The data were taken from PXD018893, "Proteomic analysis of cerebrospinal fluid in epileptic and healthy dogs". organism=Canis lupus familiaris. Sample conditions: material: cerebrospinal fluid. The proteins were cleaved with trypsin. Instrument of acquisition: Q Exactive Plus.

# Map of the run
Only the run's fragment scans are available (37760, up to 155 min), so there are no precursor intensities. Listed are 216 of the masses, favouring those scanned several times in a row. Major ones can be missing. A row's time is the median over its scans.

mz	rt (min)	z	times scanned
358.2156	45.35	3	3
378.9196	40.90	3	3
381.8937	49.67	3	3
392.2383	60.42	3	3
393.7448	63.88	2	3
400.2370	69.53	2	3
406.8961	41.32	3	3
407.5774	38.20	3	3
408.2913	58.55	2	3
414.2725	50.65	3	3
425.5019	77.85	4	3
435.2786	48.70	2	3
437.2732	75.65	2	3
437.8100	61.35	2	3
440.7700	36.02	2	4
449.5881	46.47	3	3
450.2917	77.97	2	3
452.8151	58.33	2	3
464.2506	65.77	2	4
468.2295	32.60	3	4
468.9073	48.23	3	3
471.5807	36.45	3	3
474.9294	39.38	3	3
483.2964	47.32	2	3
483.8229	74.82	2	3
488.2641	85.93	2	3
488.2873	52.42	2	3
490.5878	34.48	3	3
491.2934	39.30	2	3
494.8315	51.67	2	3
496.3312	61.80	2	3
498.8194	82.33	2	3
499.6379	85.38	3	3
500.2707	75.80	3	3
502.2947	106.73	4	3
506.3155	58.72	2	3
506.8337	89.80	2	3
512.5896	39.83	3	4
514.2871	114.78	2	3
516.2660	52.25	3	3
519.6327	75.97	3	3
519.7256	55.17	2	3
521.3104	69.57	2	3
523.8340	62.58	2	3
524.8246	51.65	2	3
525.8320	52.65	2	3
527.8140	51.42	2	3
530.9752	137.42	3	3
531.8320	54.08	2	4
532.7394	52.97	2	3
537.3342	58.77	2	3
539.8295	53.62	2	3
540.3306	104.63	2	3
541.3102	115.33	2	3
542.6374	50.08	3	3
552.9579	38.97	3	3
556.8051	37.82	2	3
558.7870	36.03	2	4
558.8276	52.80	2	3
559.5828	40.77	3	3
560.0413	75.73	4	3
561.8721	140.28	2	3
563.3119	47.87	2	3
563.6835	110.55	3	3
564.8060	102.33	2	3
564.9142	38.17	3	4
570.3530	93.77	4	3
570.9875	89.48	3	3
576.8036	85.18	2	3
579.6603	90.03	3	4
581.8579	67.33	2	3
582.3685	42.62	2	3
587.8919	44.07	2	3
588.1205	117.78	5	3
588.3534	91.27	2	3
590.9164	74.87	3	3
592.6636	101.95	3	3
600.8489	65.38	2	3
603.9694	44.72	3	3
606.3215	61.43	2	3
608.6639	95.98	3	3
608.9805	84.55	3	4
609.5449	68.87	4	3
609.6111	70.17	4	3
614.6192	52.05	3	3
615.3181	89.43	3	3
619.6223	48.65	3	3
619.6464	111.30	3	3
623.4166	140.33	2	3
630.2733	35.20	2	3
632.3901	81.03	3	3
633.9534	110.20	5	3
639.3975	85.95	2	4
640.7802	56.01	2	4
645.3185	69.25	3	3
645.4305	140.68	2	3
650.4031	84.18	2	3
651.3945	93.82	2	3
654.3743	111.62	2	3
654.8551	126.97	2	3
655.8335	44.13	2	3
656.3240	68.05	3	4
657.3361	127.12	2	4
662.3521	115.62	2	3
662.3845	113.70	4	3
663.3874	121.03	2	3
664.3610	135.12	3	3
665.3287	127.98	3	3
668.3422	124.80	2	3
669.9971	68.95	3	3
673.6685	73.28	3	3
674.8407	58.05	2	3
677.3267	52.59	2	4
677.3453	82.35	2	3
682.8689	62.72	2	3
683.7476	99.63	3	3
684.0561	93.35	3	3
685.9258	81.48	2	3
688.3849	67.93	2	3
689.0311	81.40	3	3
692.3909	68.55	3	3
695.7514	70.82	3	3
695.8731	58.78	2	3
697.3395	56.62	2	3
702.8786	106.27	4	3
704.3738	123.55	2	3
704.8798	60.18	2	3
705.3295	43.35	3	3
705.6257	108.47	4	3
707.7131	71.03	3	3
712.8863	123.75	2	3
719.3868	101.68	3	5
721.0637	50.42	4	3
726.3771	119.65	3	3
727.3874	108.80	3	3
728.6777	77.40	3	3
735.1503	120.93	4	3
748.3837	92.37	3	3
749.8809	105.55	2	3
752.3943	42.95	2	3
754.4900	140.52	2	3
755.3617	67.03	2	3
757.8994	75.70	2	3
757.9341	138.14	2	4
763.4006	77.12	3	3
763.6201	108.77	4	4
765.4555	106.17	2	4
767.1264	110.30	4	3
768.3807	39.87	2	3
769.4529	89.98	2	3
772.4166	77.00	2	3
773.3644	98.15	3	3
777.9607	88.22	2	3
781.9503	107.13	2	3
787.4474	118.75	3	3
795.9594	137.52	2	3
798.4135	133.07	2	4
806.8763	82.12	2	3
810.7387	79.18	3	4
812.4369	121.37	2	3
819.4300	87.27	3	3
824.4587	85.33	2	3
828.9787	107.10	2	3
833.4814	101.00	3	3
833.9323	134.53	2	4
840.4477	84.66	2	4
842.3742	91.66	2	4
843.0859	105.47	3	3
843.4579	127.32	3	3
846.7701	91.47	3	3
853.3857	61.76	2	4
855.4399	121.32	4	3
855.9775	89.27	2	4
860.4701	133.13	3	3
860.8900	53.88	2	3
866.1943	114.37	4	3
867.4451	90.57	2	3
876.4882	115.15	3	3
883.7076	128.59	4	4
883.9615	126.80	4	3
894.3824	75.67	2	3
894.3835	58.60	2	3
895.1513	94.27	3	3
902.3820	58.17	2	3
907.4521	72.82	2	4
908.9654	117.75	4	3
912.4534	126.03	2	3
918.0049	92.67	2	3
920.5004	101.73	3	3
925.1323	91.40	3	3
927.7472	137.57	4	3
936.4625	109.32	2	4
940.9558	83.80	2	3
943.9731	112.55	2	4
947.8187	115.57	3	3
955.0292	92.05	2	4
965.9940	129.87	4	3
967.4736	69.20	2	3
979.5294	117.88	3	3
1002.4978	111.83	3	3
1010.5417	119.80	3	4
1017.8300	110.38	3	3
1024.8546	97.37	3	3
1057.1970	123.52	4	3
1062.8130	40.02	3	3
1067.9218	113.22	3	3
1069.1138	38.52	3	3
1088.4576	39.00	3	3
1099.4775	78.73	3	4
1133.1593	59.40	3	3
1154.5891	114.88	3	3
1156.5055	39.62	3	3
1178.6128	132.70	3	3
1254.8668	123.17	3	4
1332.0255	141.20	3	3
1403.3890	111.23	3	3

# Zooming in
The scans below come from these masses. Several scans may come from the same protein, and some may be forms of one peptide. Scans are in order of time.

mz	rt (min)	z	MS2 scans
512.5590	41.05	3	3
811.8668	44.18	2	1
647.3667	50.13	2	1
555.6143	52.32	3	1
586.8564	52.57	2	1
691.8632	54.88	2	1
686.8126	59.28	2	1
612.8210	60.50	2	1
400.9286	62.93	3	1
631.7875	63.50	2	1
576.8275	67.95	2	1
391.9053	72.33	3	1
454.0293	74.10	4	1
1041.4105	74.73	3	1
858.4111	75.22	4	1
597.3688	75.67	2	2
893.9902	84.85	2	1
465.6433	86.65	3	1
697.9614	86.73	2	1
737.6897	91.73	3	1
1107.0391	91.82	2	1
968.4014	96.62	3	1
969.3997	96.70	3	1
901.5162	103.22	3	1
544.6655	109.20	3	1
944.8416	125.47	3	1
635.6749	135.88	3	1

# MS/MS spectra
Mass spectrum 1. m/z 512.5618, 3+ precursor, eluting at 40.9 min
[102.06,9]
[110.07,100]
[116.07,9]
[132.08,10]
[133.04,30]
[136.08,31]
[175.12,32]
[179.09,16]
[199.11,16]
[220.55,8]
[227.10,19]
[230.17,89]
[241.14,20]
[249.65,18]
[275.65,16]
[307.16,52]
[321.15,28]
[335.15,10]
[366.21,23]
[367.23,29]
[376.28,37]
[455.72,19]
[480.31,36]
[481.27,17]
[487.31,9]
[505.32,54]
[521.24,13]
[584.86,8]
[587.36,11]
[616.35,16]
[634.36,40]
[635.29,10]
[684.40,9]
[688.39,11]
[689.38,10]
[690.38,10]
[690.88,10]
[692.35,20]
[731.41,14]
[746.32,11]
Labelled peaks: 175.12 [y1], 335.15 [y2], 635.29 [y5], 367.23 [b1], 481.27 [b2], 241.14 [b2++], 321.15 [b3++], 746.32 [y6-H2O], 102.06 [immonium E], 110.07 [immonium H], 133.04 [immonium C(cam)], 230.17 [intact tag]
Candidates: {"[+229.1629]-HNC[+57.0215]MENSVC[+57.0215]R": "very high, 99%"}
Protein: Protein kinase C-binding protein NELL2 (NELL2, A0A8C0NSH8)

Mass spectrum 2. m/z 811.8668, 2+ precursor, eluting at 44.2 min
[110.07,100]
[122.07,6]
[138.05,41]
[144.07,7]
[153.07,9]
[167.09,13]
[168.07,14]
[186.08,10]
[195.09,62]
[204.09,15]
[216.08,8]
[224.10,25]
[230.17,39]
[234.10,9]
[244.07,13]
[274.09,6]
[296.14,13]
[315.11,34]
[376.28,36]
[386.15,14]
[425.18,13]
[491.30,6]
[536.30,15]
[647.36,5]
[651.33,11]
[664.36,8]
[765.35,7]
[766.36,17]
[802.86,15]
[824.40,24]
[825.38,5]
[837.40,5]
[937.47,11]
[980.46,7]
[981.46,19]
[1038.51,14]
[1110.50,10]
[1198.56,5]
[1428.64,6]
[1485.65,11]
Labelled peaks: 376.28 [y1], 536.30 [y2], 664.36 [y3], 824.40 [y4], 937.47 [y5], 1038.51 [y6], 1198.56 [y7], 1428.64 [y9], 1485.65 [y10], 195.09 [b2], 296.14 [b3], 425.18 [b4], 167.09 [a2], 802.86 [precursor-H2O++], 110.07 [immonium H], 230.17 [intact tag]
Candidates: {"HGTEC[+57.0215]TLC[+57.0215]QC[+57.0215]K[+229.1629]": "very high, 99%"}
Protein: Protein kinase C-binding protein NELL2 (NELL2, A0A8C0NSH8)

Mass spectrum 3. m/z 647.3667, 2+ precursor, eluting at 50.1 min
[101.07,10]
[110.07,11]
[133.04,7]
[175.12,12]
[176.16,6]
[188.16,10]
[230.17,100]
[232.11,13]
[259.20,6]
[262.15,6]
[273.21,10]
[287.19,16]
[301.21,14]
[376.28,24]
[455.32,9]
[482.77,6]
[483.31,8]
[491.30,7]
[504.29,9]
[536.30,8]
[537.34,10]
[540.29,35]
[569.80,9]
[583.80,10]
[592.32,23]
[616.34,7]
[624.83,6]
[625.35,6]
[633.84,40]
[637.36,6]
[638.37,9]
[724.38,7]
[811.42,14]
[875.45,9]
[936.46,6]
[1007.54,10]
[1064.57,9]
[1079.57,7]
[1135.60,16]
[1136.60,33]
Labelled peaks: 376.28 [y1], 536.30 [y2], 637.36 [y3], 724.38 [y4], 811.42 [y5], 1007.54 [y7], 287.19 [b1], 483.31 [b3], 259.20 [a1], 455.32 [a3], 638.37 [precursor-H2O++], 133.04 [immonium C(cam)], 230.17 [intact tag]
Candidates: {"[+229.1629]-GPVSSTC[+57.0215]K[+229.1629]": "very high, 99%"}
Protein: Testican-3 (SPOCK3, A0A8C0NN11)

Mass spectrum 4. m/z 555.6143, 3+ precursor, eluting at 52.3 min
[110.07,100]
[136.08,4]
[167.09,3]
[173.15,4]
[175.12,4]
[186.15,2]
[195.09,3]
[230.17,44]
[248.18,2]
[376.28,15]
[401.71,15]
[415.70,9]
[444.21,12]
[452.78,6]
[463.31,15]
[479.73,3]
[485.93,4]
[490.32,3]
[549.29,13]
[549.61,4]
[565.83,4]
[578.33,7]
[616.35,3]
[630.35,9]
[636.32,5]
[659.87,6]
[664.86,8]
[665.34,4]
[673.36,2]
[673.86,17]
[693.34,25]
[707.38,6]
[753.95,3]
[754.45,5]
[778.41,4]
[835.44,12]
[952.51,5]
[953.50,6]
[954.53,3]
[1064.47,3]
Labelled peaks: 376.28 [y1], 463.31 [y2], 578.33 [y3], 707.38 [y4], 778.41 [y5], 835.44 [y6], 549.29 [b3], 636.32 [b4], 693.34 [b5], 415.70 [b6++], 444.21 [b7++], 479.73 [b8++], 665.34 [a5], 549.61 [precursor-H2O+++], 167.09 [internal GH-CO], 195.09 [internal GH], 110.07 [immonium H], 230.17 [intact tag]
Candidates: {"[+229.1629]-FGDSGHGAEDSK[+229.1629]": "very high, 99%"}
Protein: Serum amyloid A protein (SAA1, P19708)

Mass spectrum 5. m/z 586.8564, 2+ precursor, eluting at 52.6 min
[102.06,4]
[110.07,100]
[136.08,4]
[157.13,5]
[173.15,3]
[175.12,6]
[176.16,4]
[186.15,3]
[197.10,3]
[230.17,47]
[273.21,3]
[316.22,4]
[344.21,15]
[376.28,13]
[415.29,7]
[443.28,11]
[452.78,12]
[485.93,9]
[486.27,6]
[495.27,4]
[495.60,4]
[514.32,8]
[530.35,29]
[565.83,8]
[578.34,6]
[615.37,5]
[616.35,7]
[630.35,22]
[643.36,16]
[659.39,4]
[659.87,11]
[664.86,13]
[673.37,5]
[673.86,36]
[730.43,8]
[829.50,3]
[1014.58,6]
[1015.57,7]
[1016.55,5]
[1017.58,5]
Labelled peaks: 376.28 [y1], 530.35 [y3], 659.39 [y4], 730.43 [y5], 829.50 [y6], 344.21 [b1], 443.28 [b2], 514.32 [b3], 643.36 [b4], 316.22 [a1], 415.29 [a2], 615.37 [a4], 578.34 [precursor-NH3++], 102.06 [immonium E], 230.17 [intact tag]
Candidates: {"[+229.1629]-NVAEPGK[+229.1629]": "very high, 99%"}
Protein: WAP four-disulfide core domain protein 1 (A0A8C0LW42)

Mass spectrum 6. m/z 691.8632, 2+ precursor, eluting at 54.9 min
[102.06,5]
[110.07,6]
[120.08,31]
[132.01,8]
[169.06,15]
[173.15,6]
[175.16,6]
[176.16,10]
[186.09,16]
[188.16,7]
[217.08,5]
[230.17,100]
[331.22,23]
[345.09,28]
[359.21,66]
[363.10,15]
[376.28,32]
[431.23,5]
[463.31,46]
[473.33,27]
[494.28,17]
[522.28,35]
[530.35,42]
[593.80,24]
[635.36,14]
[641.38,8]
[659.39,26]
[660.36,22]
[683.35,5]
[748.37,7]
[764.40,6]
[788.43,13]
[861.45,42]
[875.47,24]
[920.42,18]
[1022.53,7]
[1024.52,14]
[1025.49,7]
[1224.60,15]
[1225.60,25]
Labelled peaks: 376.28 [y1], 463.31 [y2], 635.36 [y4], 764.40 [y5], 861.45 [y6], 431.23 [y6++], 1024.52 [y7], 359.21 [b1], 522.28 [b2], 748.37 [b4], 920.42 [b6], 331.22 [a1], 494.28 [a2], 683.35 [precursor-NH3++], 102.06 [immonium E], 230.17 [intact tag]
Candidates: {"[+229.1629]-EYPEGDSK[+229.1629]": "very high, 99%"}
Protein: WAP four-disulfide core domain protein 1 (A0A8C0LW42)

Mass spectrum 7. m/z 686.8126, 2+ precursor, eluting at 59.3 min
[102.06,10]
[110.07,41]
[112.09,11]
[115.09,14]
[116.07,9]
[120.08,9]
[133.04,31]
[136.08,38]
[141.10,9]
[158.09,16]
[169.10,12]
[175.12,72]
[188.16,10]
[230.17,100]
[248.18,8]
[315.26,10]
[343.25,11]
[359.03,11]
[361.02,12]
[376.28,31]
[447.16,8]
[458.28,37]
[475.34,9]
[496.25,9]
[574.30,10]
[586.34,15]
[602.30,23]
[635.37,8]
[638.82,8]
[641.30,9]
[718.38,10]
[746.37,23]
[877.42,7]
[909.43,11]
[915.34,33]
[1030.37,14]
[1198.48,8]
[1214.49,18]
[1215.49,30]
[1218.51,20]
Labelled peaks: 175.12 [y1], 915.34 [y6], 1030.37 [y7], 343.25 [b1], 458.28 [b2], 586.34 [b3], 746.37 [b4], 909.43 [b5], 158.09 [y1-NH3], 447.16 [y3-NH3], 315.26 [a1], 102.06 [immonium E], 112.09 [immonium R-NH3], 133.04 [immonium C(cam)], 136.08 [immonium Y], 230.17 [intact tag]
Candidates: {"[+229.1629]-LDQC[+57.0215]YC[+57.0215]ER": "very high, 99%"}
Protein: Protein kinase C-binding protein NELL2 (NELL2, A0A8C0NSH8)

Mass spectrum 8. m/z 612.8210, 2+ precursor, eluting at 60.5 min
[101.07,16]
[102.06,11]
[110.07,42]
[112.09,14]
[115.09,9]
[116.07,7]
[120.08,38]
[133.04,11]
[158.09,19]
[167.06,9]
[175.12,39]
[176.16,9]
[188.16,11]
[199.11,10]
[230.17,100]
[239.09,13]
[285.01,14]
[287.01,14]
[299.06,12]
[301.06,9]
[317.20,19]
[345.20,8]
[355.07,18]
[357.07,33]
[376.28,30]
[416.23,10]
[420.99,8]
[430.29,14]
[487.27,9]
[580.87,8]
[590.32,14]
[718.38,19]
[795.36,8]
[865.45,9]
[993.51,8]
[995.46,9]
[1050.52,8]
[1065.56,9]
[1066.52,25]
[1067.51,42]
Labelled peaks: 175.12 [y1], 795.36 [y6], 317.20 [b1], 430.29 [b2], 590.32 [b3], 718.38 [b4], 865.45 [b5], 993.51 [b6], 1050.52 [b7], 158.09 [y1-NH3], 101.07 [immonium Q], 112.09 [immonium R-NH3], 120.08 [immonium F], 133.04 [immonium C(cam)], 230.17 [intact tag]
Candidates: {"[+229.1629]-SIC[+57.0215]QFQGR": "very high, 99%"}
Protein: Protein kinase C-binding protein NELL2 (NELL2, A0A8C0NSH8)

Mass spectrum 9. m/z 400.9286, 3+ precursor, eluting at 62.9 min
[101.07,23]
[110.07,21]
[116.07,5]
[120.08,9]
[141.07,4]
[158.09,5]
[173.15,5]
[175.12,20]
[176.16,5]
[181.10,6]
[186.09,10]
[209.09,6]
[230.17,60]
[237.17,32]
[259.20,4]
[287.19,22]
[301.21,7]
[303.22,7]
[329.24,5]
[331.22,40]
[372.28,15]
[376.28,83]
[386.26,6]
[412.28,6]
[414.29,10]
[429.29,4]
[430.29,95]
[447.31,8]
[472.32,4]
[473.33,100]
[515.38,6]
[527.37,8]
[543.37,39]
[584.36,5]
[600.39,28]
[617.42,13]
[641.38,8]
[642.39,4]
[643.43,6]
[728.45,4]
Labelled peaks: none
Candidates: no confident match

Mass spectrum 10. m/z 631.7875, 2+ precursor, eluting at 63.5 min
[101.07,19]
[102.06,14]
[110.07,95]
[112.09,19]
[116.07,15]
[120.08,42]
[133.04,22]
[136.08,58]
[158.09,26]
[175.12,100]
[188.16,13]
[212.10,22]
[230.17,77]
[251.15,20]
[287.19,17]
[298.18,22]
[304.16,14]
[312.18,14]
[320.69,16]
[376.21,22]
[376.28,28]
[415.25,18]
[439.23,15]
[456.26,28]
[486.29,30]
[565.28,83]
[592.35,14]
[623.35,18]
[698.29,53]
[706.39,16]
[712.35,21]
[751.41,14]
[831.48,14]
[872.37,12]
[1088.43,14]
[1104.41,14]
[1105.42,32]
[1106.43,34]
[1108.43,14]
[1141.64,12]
Labelled peaks: 175.12 [y1], 304.16 [y2], 698.29 [y5], 287.19 [b1], 565.28 [b3], 712.35 [b4], 872.37 [b5], 158.09 [y1-NH3], 102.06 [immonium E], 112.09 [immonium R-NH3], 120.08 [immonium F], 133.04 [immonium C(cam)], 136.08 [immonium Y], 230.17 [intact tag]
Candidates: {"[+229.1629]-GYDFC[+57.0215]SER": "very high, 99%"}
Protein: Protein kinase C-binding protein NELL2 (NELL2, A0A8C0NSH8)

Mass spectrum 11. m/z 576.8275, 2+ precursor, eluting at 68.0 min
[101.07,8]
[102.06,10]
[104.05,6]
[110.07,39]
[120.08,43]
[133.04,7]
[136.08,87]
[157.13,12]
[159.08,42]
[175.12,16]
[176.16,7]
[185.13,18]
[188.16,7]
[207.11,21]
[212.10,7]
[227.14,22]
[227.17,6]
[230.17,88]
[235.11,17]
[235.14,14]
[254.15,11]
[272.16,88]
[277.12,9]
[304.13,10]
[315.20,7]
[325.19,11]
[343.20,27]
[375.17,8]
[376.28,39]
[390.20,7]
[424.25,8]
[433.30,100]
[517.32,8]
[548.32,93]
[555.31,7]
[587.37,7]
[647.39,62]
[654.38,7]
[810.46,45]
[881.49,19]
Labelled peaks: 376.28 [y1], 433.30 [y2], 548.32 [y3], 647.39 [y4], 810.46 [y5], 881.49 [y6], 159.08 [b2], 272.16 [b3], 343.20 [b4], 254.15 [b3-H2O], 325.19 [b4-H2O], 315.20 [a4], 157.13 [internal AL-CO], 185.13 [internal AL], 207.11 [internal AY-CO], 235.11 [internal AY], 136.08 [immonium Y], 230.17 [intact tag]
Candidates: {"SALAYVDGK[+229.1629]": "very high, 99%"}
Protein: Protein kinase C-binding protein NELL2 (NELL2, A0A8C0NSH8)

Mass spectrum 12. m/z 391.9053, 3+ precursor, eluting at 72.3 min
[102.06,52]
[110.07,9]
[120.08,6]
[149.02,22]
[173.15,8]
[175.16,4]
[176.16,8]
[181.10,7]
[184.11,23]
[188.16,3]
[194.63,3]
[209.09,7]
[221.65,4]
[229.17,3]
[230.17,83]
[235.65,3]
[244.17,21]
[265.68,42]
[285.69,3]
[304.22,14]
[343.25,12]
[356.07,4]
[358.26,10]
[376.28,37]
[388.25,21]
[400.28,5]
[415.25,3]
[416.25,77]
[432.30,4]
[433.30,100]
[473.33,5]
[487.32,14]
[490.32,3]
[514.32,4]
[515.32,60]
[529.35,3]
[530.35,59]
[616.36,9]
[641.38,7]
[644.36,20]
Labelled peaks: 376.28 [y1], 433.30 [y2], 530.35 [y3], 265.68 [y3++], 415.25 [y6++], 514.32 [b3], 358.26 [y1-H2O], 641.38 [y4-H2O], 102.06 [immonium E], 230.17 [intact tag]
Candidates: {"[+229.1629]-NVAEPGK[+229.1629] at M+1": "high, 90%"}
Protein: WAP four-disulfide core domain protein 1 (A0A8C0LW42)

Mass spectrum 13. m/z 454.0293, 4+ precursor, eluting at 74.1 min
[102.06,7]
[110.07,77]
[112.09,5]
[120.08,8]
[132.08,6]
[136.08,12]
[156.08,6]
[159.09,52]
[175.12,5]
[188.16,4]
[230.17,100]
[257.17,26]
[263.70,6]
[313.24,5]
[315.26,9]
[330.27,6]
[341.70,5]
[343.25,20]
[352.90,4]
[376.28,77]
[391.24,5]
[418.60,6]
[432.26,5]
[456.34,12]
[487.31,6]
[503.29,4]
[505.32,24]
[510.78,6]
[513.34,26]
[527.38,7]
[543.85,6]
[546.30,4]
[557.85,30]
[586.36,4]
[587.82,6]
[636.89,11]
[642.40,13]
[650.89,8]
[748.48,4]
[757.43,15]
Labelled peaks: 376.28 [y1], 513.34 [y2], 257.17 [y2++], 352.90 [y4+++], 586.36 [y5++], 391.24 [y5+++], 343.25 [b1], 456.34 [b2], 527.38 [b3], 642.40 [b4], 757.43 [b5], 557.85 [b6++], 650.89 [b7++], 341.70 [y3-NH3++], 315.26 [a1], 110.07 [immonium H], 159.09 [immonium W], 230.17 [intact tag]
Candidates: {"[+229.1629]-ILADDK[+229.1629]WHK[+229.1629]": "very high, 99%"}
Protein: Protein kinase C-binding protein NELL2 (NELL2, A0A8C0NSH8)

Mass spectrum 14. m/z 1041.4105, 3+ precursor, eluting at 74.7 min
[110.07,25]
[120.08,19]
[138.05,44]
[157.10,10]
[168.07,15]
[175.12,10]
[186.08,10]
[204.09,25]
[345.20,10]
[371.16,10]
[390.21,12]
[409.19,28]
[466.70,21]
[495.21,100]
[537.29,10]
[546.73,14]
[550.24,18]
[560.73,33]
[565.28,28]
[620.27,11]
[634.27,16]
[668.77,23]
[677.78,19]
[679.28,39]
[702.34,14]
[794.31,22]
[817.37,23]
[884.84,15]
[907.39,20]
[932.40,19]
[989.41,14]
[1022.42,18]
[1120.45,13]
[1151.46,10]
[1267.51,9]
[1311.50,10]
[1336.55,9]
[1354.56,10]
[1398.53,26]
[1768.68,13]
Labelled peaks: 175.12 [y1], 390.21 [y4], 550.24 [y5], 679.28 [y6], 794.31 [y7], 907.39 [y8], 1022.42 [y9], 1151.46 [y10], 1311.50 [y11], 1398.53 [y12], 1768.68 [y16], 884.84 [y16++], 345.20 [b1], 565.28 [b3], 702.34 [b4], 817.37 [b5], 409.19 [b5++], 932.40 [b6], 466.70 [b6++], 989.41 [b7], 495.21 [b7++], 1120.45 [b8], 560.73 [b8++], 1267.51 [b9], 634.27 [b9++], 1354.56 [b10], 677.78 [b10++], 1336.55 [b10-H2O], 668.77 [b10-H2O++], 537.29 [a3], 371.16 [internal PSGE], 110.07 [immonium H], 120.08 [immonium F]
Candidates: {"[+229.1629]-DGYHDN[+0.9840]GMFSPSGESC[+57.0215]EDIDEC[+57.0215]GTGR": "very high, 99%"}
Protein: Protein kinase C-binding protein NELL2 (NELL2, A0A8C0NSH8)

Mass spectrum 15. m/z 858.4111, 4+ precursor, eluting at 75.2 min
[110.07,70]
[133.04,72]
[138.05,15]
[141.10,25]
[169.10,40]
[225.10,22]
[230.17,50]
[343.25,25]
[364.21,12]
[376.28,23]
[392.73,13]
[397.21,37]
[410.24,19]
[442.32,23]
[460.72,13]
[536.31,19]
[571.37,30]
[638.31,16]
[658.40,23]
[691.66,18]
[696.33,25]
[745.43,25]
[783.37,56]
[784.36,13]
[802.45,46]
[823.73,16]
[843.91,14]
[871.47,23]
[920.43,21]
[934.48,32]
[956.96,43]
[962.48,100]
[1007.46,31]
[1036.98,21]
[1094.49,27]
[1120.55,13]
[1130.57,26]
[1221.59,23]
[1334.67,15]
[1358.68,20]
Labelled peaks: 376.28 [y1], 536.31 [y2], 696.33 [y3], 783.37 [y4], 920.43 [y5], 460.72 [y5++], 1007.46 [y6], 1120.55 [y7], 1221.59 [y8], 1334.67 [y9], 843.91 [y12++], 956.96 [y14++], 638.31 [y14+++], 1036.98 [y15++], 691.66 [y15+++], 1094.49 [y16++], 823.73 [y19+++], 343.25 [b1], 442.32 [b2], 571.37 [b3], 658.40 [b4], 745.43 [b5], 802.45 [b6], 962.48 [b7], 1130.57 [b9], 1358.68 [b11], 934.48 [a7], 141.10 [internal PA-CO], 169.10 [internal PA], 225.10 [internal SH], 397.21 [internal PALD], 110.07 [immonium H], 133.04 [immonium C(cam)], 230.17 [intact tag]
Candidates: {"[+229.1629]-LVESSGC[+57.0215]PALDC[+57.0215]PESHQITLSHSC[+57.0215]C[+57.0215]K[+229.1629]": "very high, 99%"}
Protein: Protein kinase C-binding protein NELL2 (NELL2, A0A8C0NSH8)

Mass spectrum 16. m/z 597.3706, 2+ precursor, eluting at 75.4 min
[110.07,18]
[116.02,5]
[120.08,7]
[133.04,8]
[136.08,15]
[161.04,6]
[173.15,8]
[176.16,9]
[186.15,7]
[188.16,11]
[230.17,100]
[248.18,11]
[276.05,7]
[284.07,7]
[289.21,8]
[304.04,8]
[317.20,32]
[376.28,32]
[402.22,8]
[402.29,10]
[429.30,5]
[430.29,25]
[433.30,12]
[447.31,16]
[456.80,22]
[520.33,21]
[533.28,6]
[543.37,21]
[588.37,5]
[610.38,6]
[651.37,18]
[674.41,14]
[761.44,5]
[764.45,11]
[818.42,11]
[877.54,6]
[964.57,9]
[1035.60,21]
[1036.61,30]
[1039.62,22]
Labelled peaks: 376.28 [y1], 433.30 [y2], 520.33 [y3], 651.37 [y4], 764.45 [y5], 877.54 [y6], 317.20 [b1], 430.29 [b2], 543.37 [b3], 674.41 [b4], 761.44 [b5], 289.21 [a1], 402.29 [a2], 588.37 [precursor-H2O++], 230.17 [intact tag]
Candidates: {"[+229.1629]-SLLMSGK[+229.1629]": "very high, 99%"}
Protein: C-C motif chemokine ligand 23 (CCL23, A0A8C0RPY4)

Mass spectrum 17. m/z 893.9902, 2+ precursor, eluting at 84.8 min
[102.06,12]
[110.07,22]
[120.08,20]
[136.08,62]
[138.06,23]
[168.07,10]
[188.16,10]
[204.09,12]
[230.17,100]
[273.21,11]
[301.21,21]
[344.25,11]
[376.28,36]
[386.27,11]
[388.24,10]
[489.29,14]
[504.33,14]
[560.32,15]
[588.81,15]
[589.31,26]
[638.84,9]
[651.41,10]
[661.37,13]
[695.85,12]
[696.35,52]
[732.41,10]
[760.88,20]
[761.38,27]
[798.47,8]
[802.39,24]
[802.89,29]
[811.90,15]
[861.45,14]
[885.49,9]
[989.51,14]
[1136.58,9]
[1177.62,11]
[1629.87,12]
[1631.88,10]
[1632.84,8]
Labelled peaks: 376.28 [y1], 504.33 [y2], 651.41 [y3], 798.47 [y4], 301.21 [b1], 388.24 [b2], 489.29 [b3], 560.32 [b4], 661.37 [b5], 732.41 [b6], 861.45 [b7], 989.51 [b8], 1136.58 [b9], 273.21 [a1], 885.49 [precursor-NH3++], 102.06 [immonium E], 120.08 [immonium F], 230.17 [intact tag]
Candidates: {"[+229.1629]-ASTATAEQFFQK[+229.1629]": "very high, 99%"}
Protein: Protein kinase C-binding protein NELL2 (NELL2, A0A8C0NSH8)

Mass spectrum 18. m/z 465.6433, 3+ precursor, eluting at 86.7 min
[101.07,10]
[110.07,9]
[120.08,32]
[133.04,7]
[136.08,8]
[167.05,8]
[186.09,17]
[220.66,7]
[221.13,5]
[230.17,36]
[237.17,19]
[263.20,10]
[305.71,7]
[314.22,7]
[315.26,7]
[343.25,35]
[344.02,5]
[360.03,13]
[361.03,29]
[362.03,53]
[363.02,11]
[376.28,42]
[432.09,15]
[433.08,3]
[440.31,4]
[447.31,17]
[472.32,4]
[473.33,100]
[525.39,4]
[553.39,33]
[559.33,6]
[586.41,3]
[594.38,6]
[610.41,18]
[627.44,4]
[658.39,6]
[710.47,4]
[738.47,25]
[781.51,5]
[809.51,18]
Labelled peaks: 376.28 [y1], 473.33 [y2], 237.17 [y2++], 586.41 [y3], 343.25 [b1], 440.31 [b2], 553.39 [b3], 610.41 [b4], 738.47 [b5], 809.51 [b6], 315.26 [a1], 525.39 [a3], 710.47 [a5], 781.51 [a6], 186.09 [internal GQ], 101.07 [immonium Q], 230.17 [intact tag]
Candidates: {"[+229.1629]-LPIGQALPK[+229.1629]": "very high, 99%"}
Protein: Agrin (AGRN, A0A8C0Q319)

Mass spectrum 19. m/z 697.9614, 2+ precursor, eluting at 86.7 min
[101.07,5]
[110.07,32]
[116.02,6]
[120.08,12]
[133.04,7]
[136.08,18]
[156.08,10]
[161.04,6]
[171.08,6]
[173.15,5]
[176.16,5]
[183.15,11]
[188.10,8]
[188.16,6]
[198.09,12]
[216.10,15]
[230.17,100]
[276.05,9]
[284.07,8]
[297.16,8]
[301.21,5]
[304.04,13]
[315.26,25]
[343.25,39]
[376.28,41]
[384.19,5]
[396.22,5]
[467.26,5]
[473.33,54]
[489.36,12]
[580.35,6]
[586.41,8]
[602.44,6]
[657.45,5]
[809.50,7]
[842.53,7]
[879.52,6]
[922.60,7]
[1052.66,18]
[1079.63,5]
Same neutral mass as scan 18, at another charge and at about the same time. Recurring here: scan 18's b1, b6, y1, y2 and y3.
Labelled peaks: 376.28 [y1], 473.33 [y2], 586.41 [y3], 657.45 [y4], 842.53 [y6], 1052.66 [y8], 343.25 [b1], 809.50 [b6], 922.60 [b7], 315.26 [a1], 396.22 [internal PIGQ], 467.26 [internal PIGQA], 580.35 [internal PIGQAL], 101.07 [immonium Q], 230.17 [intact tag]
Candidates: {"[+229.1629]-LPIGQALPK[+229.1629]": "very high, 99%"}
Protein: Agrin (AGRN, A0A8C0Q319)

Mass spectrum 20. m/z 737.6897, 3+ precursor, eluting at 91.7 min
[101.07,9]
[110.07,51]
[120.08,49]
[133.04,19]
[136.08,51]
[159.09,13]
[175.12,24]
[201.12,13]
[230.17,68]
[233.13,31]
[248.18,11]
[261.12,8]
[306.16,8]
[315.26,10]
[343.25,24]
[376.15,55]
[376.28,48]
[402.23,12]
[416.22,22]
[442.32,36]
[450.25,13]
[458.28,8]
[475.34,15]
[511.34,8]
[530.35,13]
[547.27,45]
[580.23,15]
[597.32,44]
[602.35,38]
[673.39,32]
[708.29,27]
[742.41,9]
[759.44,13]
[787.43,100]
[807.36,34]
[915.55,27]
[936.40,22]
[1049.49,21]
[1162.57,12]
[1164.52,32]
Labelled peaks: 175.12 [y1], 306.16 [y2], 580.23 [y4], 708.29 [y5], 807.36 [y6], 936.40 [y7], 1049.49 [y8], 1164.52 [y9], 343.25 [b1], 442.32 [b2], 602.35 [b3], 673.39 [b4], 787.43 [b5], 1162.57 [b8], 315.26 [a1], 759.44 [a5], 233.13 [internal PY-CO], 261.12 [internal PY], 376.15 [internal PYD], 101.07 [immonium Q], 133.04 [immonium C(cam)], 136.08 [immonium Y], 230.17 [intact tag]
Candidates: {"[+229.1629]-LVC[+57.0215]ANPYDLEVQNC[+57.0215]MR": "very high, 99%"}
Protein: C-C motif chemokine ligand 23 (CCL23, A0A8C0RPY4)

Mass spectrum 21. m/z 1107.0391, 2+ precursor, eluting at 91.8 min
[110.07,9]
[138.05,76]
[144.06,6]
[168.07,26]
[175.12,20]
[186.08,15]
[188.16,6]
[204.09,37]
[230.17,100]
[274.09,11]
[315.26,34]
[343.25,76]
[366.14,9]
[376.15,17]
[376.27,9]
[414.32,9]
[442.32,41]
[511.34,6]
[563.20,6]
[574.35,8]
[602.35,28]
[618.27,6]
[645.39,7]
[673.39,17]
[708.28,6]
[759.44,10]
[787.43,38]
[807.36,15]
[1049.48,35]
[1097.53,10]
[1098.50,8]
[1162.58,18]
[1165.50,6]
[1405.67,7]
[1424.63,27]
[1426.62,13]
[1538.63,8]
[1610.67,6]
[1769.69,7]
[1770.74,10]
Labelled peaks: 175.12 [y1], 807.36 [y6], 1049.48 [y8], 1424.63 [y11], 343.25 [b1], 442.32 [b2], 602.35 [b3], 673.39 [b4], 787.43 [b5], 1162.58 [b8], 315.26 [a1], 414.32 [a2], 645.39 [a4], 759.44 [a5], 1097.53 [precursor-NH3++], 376.15 [internal PYD], 230.17 [intact tag]
Candidates: {"[+229.1629]-LVC[+57.0215]ANPYDLEVQNC[+57.0215]MR at M+2": "very high, 99%"}
Protein: C-C motif chemokine ligand 23 (CCL23, A0A8C0RPY4)

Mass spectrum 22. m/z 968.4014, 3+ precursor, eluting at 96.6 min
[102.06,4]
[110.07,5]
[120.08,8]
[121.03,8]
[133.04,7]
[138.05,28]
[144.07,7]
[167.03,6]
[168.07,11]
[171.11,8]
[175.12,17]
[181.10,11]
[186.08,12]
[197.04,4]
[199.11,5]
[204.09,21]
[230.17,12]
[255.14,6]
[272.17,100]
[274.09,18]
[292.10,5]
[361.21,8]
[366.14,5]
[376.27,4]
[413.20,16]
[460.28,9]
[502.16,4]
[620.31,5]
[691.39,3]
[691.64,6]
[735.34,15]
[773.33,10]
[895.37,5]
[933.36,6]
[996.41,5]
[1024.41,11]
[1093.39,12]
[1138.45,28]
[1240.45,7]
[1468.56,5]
Labelled peaks: 175.12 [y1], 272.17 [y2], 773.33 [y6], 933.36 [y7], 1093.39 [y8], 1240.45 [y9], 1468.56 [y11], 361.21 [b1], 460.28 [b2], 620.31 [b3], 735.34 [b4], 895.37 [b5], 1024.41 [b6], 1138.45 [b7], 255.14 [y2-NH3], 996.41 [y16-NH3++], 171.11 [internal PT-CO], 181.10 [internal PT-H2O], 199.11 [internal PT], 413.20 [internal PTVD], 502.16 [internal PEC[+57.0215]D], 102.06 [immonium E], 120.08 [immonium F], 133.04 [immonium C(cam)], 230.17 [intact tag]
Candidates: {"[+229.1629]-MVC[+57.0215]DC[+57.0215]ENPTVDLFC[+57.0215]C[+57.0215]PEC[+57.0215]DPR": "very high, 99%"}
Protein: Protein kinase C-binding protein NELL2 (NELL2, A0A8C0NSH8)

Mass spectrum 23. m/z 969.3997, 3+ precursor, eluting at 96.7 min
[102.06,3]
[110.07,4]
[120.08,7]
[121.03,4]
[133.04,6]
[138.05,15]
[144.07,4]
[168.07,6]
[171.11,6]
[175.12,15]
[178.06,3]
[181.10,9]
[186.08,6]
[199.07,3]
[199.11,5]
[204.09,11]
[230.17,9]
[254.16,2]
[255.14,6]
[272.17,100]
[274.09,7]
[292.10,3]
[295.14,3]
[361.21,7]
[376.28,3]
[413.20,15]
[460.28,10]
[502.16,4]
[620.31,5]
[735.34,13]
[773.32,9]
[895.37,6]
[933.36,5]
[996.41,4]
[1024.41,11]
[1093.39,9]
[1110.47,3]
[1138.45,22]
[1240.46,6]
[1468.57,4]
Labelled peaks: 175.12 [y1], 272.17 [y2], 773.32 [y6], 933.36 [y7], 1093.39 [y8], 1240.46 [y9], 1468.57 [y11], 361.21 [b1], 460.28 [b2], 620.31 [b3], 735.34 [b4], 895.37 [b5], 1024.41 [b6], 1138.45 [b7], 254.16 [y2-H2O], 255.14 [y2-NH3], 996.41 [y16-NH3++], 171.11 [internal PT-CO], 181.10 [internal PT-H2O], 199.11 [internal PT], 413.20 [internal PTVD], 502.16 [internal PEC[+57.0215]D], 102.06 [immonium E], 120.08 [immonium F], 133.04 [immonium C(cam)], 230.17 [intact tag]
Candidates: {"[+229.1629]-MVC[+57.0215]DC[+57.0215]ENPTVDLFC[+57.0215]C[+57.0215]PEC[+57.0215]DPR at M+3": "very high, 99%"}
Protein: Protein kinase C-binding protein NELL2 (NELL2, A0A8C0NSH8)

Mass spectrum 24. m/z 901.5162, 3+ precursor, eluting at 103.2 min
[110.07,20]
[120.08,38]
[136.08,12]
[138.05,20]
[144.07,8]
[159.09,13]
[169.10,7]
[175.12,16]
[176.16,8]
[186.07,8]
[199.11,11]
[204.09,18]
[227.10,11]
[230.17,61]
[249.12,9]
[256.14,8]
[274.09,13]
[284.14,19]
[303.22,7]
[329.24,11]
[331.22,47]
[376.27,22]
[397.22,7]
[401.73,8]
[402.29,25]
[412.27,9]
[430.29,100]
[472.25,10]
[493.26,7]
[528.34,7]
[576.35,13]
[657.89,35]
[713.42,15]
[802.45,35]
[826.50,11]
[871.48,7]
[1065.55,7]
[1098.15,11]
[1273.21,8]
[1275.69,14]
Labelled peaks: 175.12 [y1], 1065.55 [y9], 1275.69 [y11], 329.24 [b1], 657.89 [b8++], 120.08 [immonium F], 159.09 [immonium W], 230.17 [intact tag]
Candidates: {"[+229.1629]-VVEK[+229.1629]PSTDLPLGTTFWLGQR": "high, 90%"}
Protein: Protein kinase C-binding protein NELL2 (NELL2, A0A8C0NSH8)

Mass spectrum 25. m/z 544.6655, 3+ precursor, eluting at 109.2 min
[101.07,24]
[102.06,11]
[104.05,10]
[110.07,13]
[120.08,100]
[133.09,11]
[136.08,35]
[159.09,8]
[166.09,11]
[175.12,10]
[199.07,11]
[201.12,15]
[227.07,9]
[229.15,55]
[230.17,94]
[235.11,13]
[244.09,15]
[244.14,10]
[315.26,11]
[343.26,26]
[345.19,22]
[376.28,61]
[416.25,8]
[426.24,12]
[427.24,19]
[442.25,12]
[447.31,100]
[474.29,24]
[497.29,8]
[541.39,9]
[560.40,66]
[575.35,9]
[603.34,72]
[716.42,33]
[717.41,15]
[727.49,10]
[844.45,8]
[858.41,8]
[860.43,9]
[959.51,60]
Labelled peaks: 376.28 [y1], 447.31 [y2], 560.40 [y3], 343.26 [b1], 474.29 [b2], 603.34 [b3], 716.42 [b4], 959.51 [b6], 315.26 [a1], 575.35 [a3], 244.09 [internal QD], 101.07 [immonium Q], 102.06 [immonium E], 104.05 [immonium M], 230.17 [intact tag]
Candidates: {"[+229.1629]-IMELQDILAK[+229.1629]": "very high, 99%"}
Protein: Protein kinase C-binding protein NELL2 (NELL2, A0A8C0NSH8)

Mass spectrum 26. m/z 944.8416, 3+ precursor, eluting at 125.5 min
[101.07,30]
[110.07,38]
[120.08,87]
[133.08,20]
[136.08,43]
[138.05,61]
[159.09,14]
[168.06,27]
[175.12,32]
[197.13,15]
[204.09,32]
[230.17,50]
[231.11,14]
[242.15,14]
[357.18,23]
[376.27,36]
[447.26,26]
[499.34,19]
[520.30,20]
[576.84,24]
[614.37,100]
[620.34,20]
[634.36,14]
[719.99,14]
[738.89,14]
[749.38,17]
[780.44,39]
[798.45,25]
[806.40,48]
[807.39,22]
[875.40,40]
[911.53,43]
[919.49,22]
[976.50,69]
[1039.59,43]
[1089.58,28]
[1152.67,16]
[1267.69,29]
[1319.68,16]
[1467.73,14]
Labelled peaks: 175.12 [y1], 620.34 [y6], 749.38 [y7], 806.40 [y8], 919.49 [y9], 976.50 [y10], 1089.58 [y11], 1319.68 [y13], 499.34 [b3], 614.37 [b4], 798.45 [b6], 911.53 [b7], 1039.59 [b8], 1152.67 [b9], 1267.69 [b10], 780.44 [b6-H2O], 242.15 [internal LQ], 357.18 [internal QID], 101.07 [immonium Q], 120.08 [immonium F], 230.17 [intact tag]
Candidates: {"[+229.1629]-LGVDPSLQIDVFTELGLGESTTGVR": "very high, 99%"}
Protein: Protein kinase C-binding protein NELL2 (NELL2, A0A8C0NSH8)

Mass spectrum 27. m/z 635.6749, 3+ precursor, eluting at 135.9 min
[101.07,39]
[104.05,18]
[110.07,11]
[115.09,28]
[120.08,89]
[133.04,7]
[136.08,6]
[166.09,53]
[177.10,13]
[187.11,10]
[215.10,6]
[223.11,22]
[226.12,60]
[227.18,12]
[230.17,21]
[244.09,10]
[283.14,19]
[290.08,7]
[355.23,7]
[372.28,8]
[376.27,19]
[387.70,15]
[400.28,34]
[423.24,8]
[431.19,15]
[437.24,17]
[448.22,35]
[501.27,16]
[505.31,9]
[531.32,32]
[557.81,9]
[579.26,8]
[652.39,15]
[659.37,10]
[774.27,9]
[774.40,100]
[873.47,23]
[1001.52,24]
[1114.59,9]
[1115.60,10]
Labelled peaks: 166.09 [y1], 223.11 [y2], 448.22 [y4], 579.26 [y5], 400.28 [b2], 531.32 [b3], 659.37 [b4], 774.40 [b5], 873.47 [b6], 1001.52 [b7], 431.19 [y4-NH3], 1114.59 [y10-NH3], 372.28 [a2], 187.11 [internal DV-CO], 215.10 [internal DV], 226.12 [internal PQ], 227.18 [internal LL], 244.09 [internal QD], 283.14 [internal PQG], 355.23 [internal QLL], 101.07 [immonium Q], 104.05 [immonium M], 120.08 [immonium F], 230.17 [intact tag]
Candidates: {"[+229.1629]-GIMQDVQLLVMPQGF": "very high, 99%"}
Protein: Protein kinase C-binding protein NELL2 (NELL2, A0A8C0NSH8)

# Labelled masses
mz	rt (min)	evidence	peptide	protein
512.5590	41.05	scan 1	[+229.1629]-HNC[+57.0215]MENSVC[+57.0215]R	NELL2
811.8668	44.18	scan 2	HGTEC[+57.0215]TLC[+57.0215]QC[+57.0215]K[+229.1629]	NELL2
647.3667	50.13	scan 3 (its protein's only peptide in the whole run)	[+229.1629]-GPVSSTC[+57.0215]K[+229.1629]	SPOCK3 (rests on one peptide)
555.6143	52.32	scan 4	[+229.1629]-FGDSGHGAEDSK[+229.1629]	SAA1
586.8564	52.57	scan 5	[+229.1629]-NVAEPGK[+229.1629]	WAP four-disulfide core domain protein 1 (A0A8C0LW42)
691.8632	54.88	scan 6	[+229.1629]-EYPEGDSK[+229.1629]	WAP four-disulfide core domain protein 1 (A0A8C0LW42)
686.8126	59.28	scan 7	[+229.1629]-LDQC[+57.0215]YC[+57.0215]ER	NELL2
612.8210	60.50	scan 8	[+229.1629]-SIC[+57.0215]QFQGR	NELL2
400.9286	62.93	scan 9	no label	-
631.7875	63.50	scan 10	[+229.1629]-GYDFC[+57.0215]SER	NELL2
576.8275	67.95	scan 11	SALAYVDGK[+229.1629]	NELL2
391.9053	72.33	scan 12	[+229.1629]-NVAEPGK[+229.1629] at M+1	WAP four-disulfide core domain protein 1 (A0A8C0LW42)
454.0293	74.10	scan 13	[+229.1629]-ILADDK[+229.1629]WHK[+229.1629]	NELL2
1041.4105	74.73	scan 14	[+229.1629]-DGYHDN[+0.9840]GMFSPSGESC[+57.0215]EDIDEC[+57.0215]GTGR	NELL2
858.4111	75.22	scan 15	[+229.1629]-LVESSGC[+57.0215]PALDC[+57.0215]PESHQITLSHSC[+57.0215]C[+57.0215]K[+229.1629]	NELL2
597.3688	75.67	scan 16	[+229.1629]-SLLMSGK[+229.1629]	CCL23
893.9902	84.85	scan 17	[+229.1629]-ASTATAEQFFQK[+229.1629]	NELL2
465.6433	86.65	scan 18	[+229.1629]-LPIGQALPK[+229.1629]	AGRN
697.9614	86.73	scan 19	[+229.1629]-LPIGQALPK[+229.1629]	AGRN
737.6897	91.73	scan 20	[+229.1629]-LVC[+57.0215]ANPYDLEVQNC[+57.0215]MR	CCL23
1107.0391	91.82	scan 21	[+229.1629]-LVC[+57.0215]ANPYDLEVQNC[+57.0215]MR at M+2	CCL23
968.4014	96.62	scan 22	[+229.1629]-MVC[+57.0215]DC[+57.0215]ENPTVDLFC[+57.0215]C[+57.0215]PEC[+57.0215]DPR	NELL2
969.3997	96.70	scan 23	[+229.1629]-MVC[+57.0215]DC[+57.0215]ENPTVDLFC[+57.0215]C[+57.0215]PEC[+57.0215]DPR at M+3	NELL2
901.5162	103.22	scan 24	[+229.1629]-VVEK[+229.1629]PSTDLPLGTTFWLGQR	NELL2
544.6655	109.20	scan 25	[+229.1629]-IMELQDILAK[+229.1629]	NELL2
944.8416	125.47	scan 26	[+229.1629]-LGVDPSLQIDVFTELGLGESTTGVR	NELL2
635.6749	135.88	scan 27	[+229.1629]-GIMQDVQLLVMPQGF	NELL2

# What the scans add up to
- Scans 1, 2, 7, 8, 10, 11, 13, 14, 15, 17, 22, 23, 24, 25, 26 and 27: 15 peptides of Protein kinase C-binding protein NELL2 (NELL2, A0A8C0NSH8). These scans cover residues 70-94, 117-128, 192-200, 223-242, 251-265, 289-298, 313-320, 365-373, 380-387, 416-441, 445-462, 633-658, 723-743 and 838-848 of its 864 residues.
- Scans 5, 6 and 12: 2 peptides of WAP four-disulfide core domain protein 1 (A0A8C0LW42). These scans cover residues 373-387 of its 394 residues.
- Scans 16, 20 and 21: 2 peptides of C-C motif chemokine ligand 23 (CCL23, A0A8C0RPY4). These scans cover residues 88-110 of its 119 residues.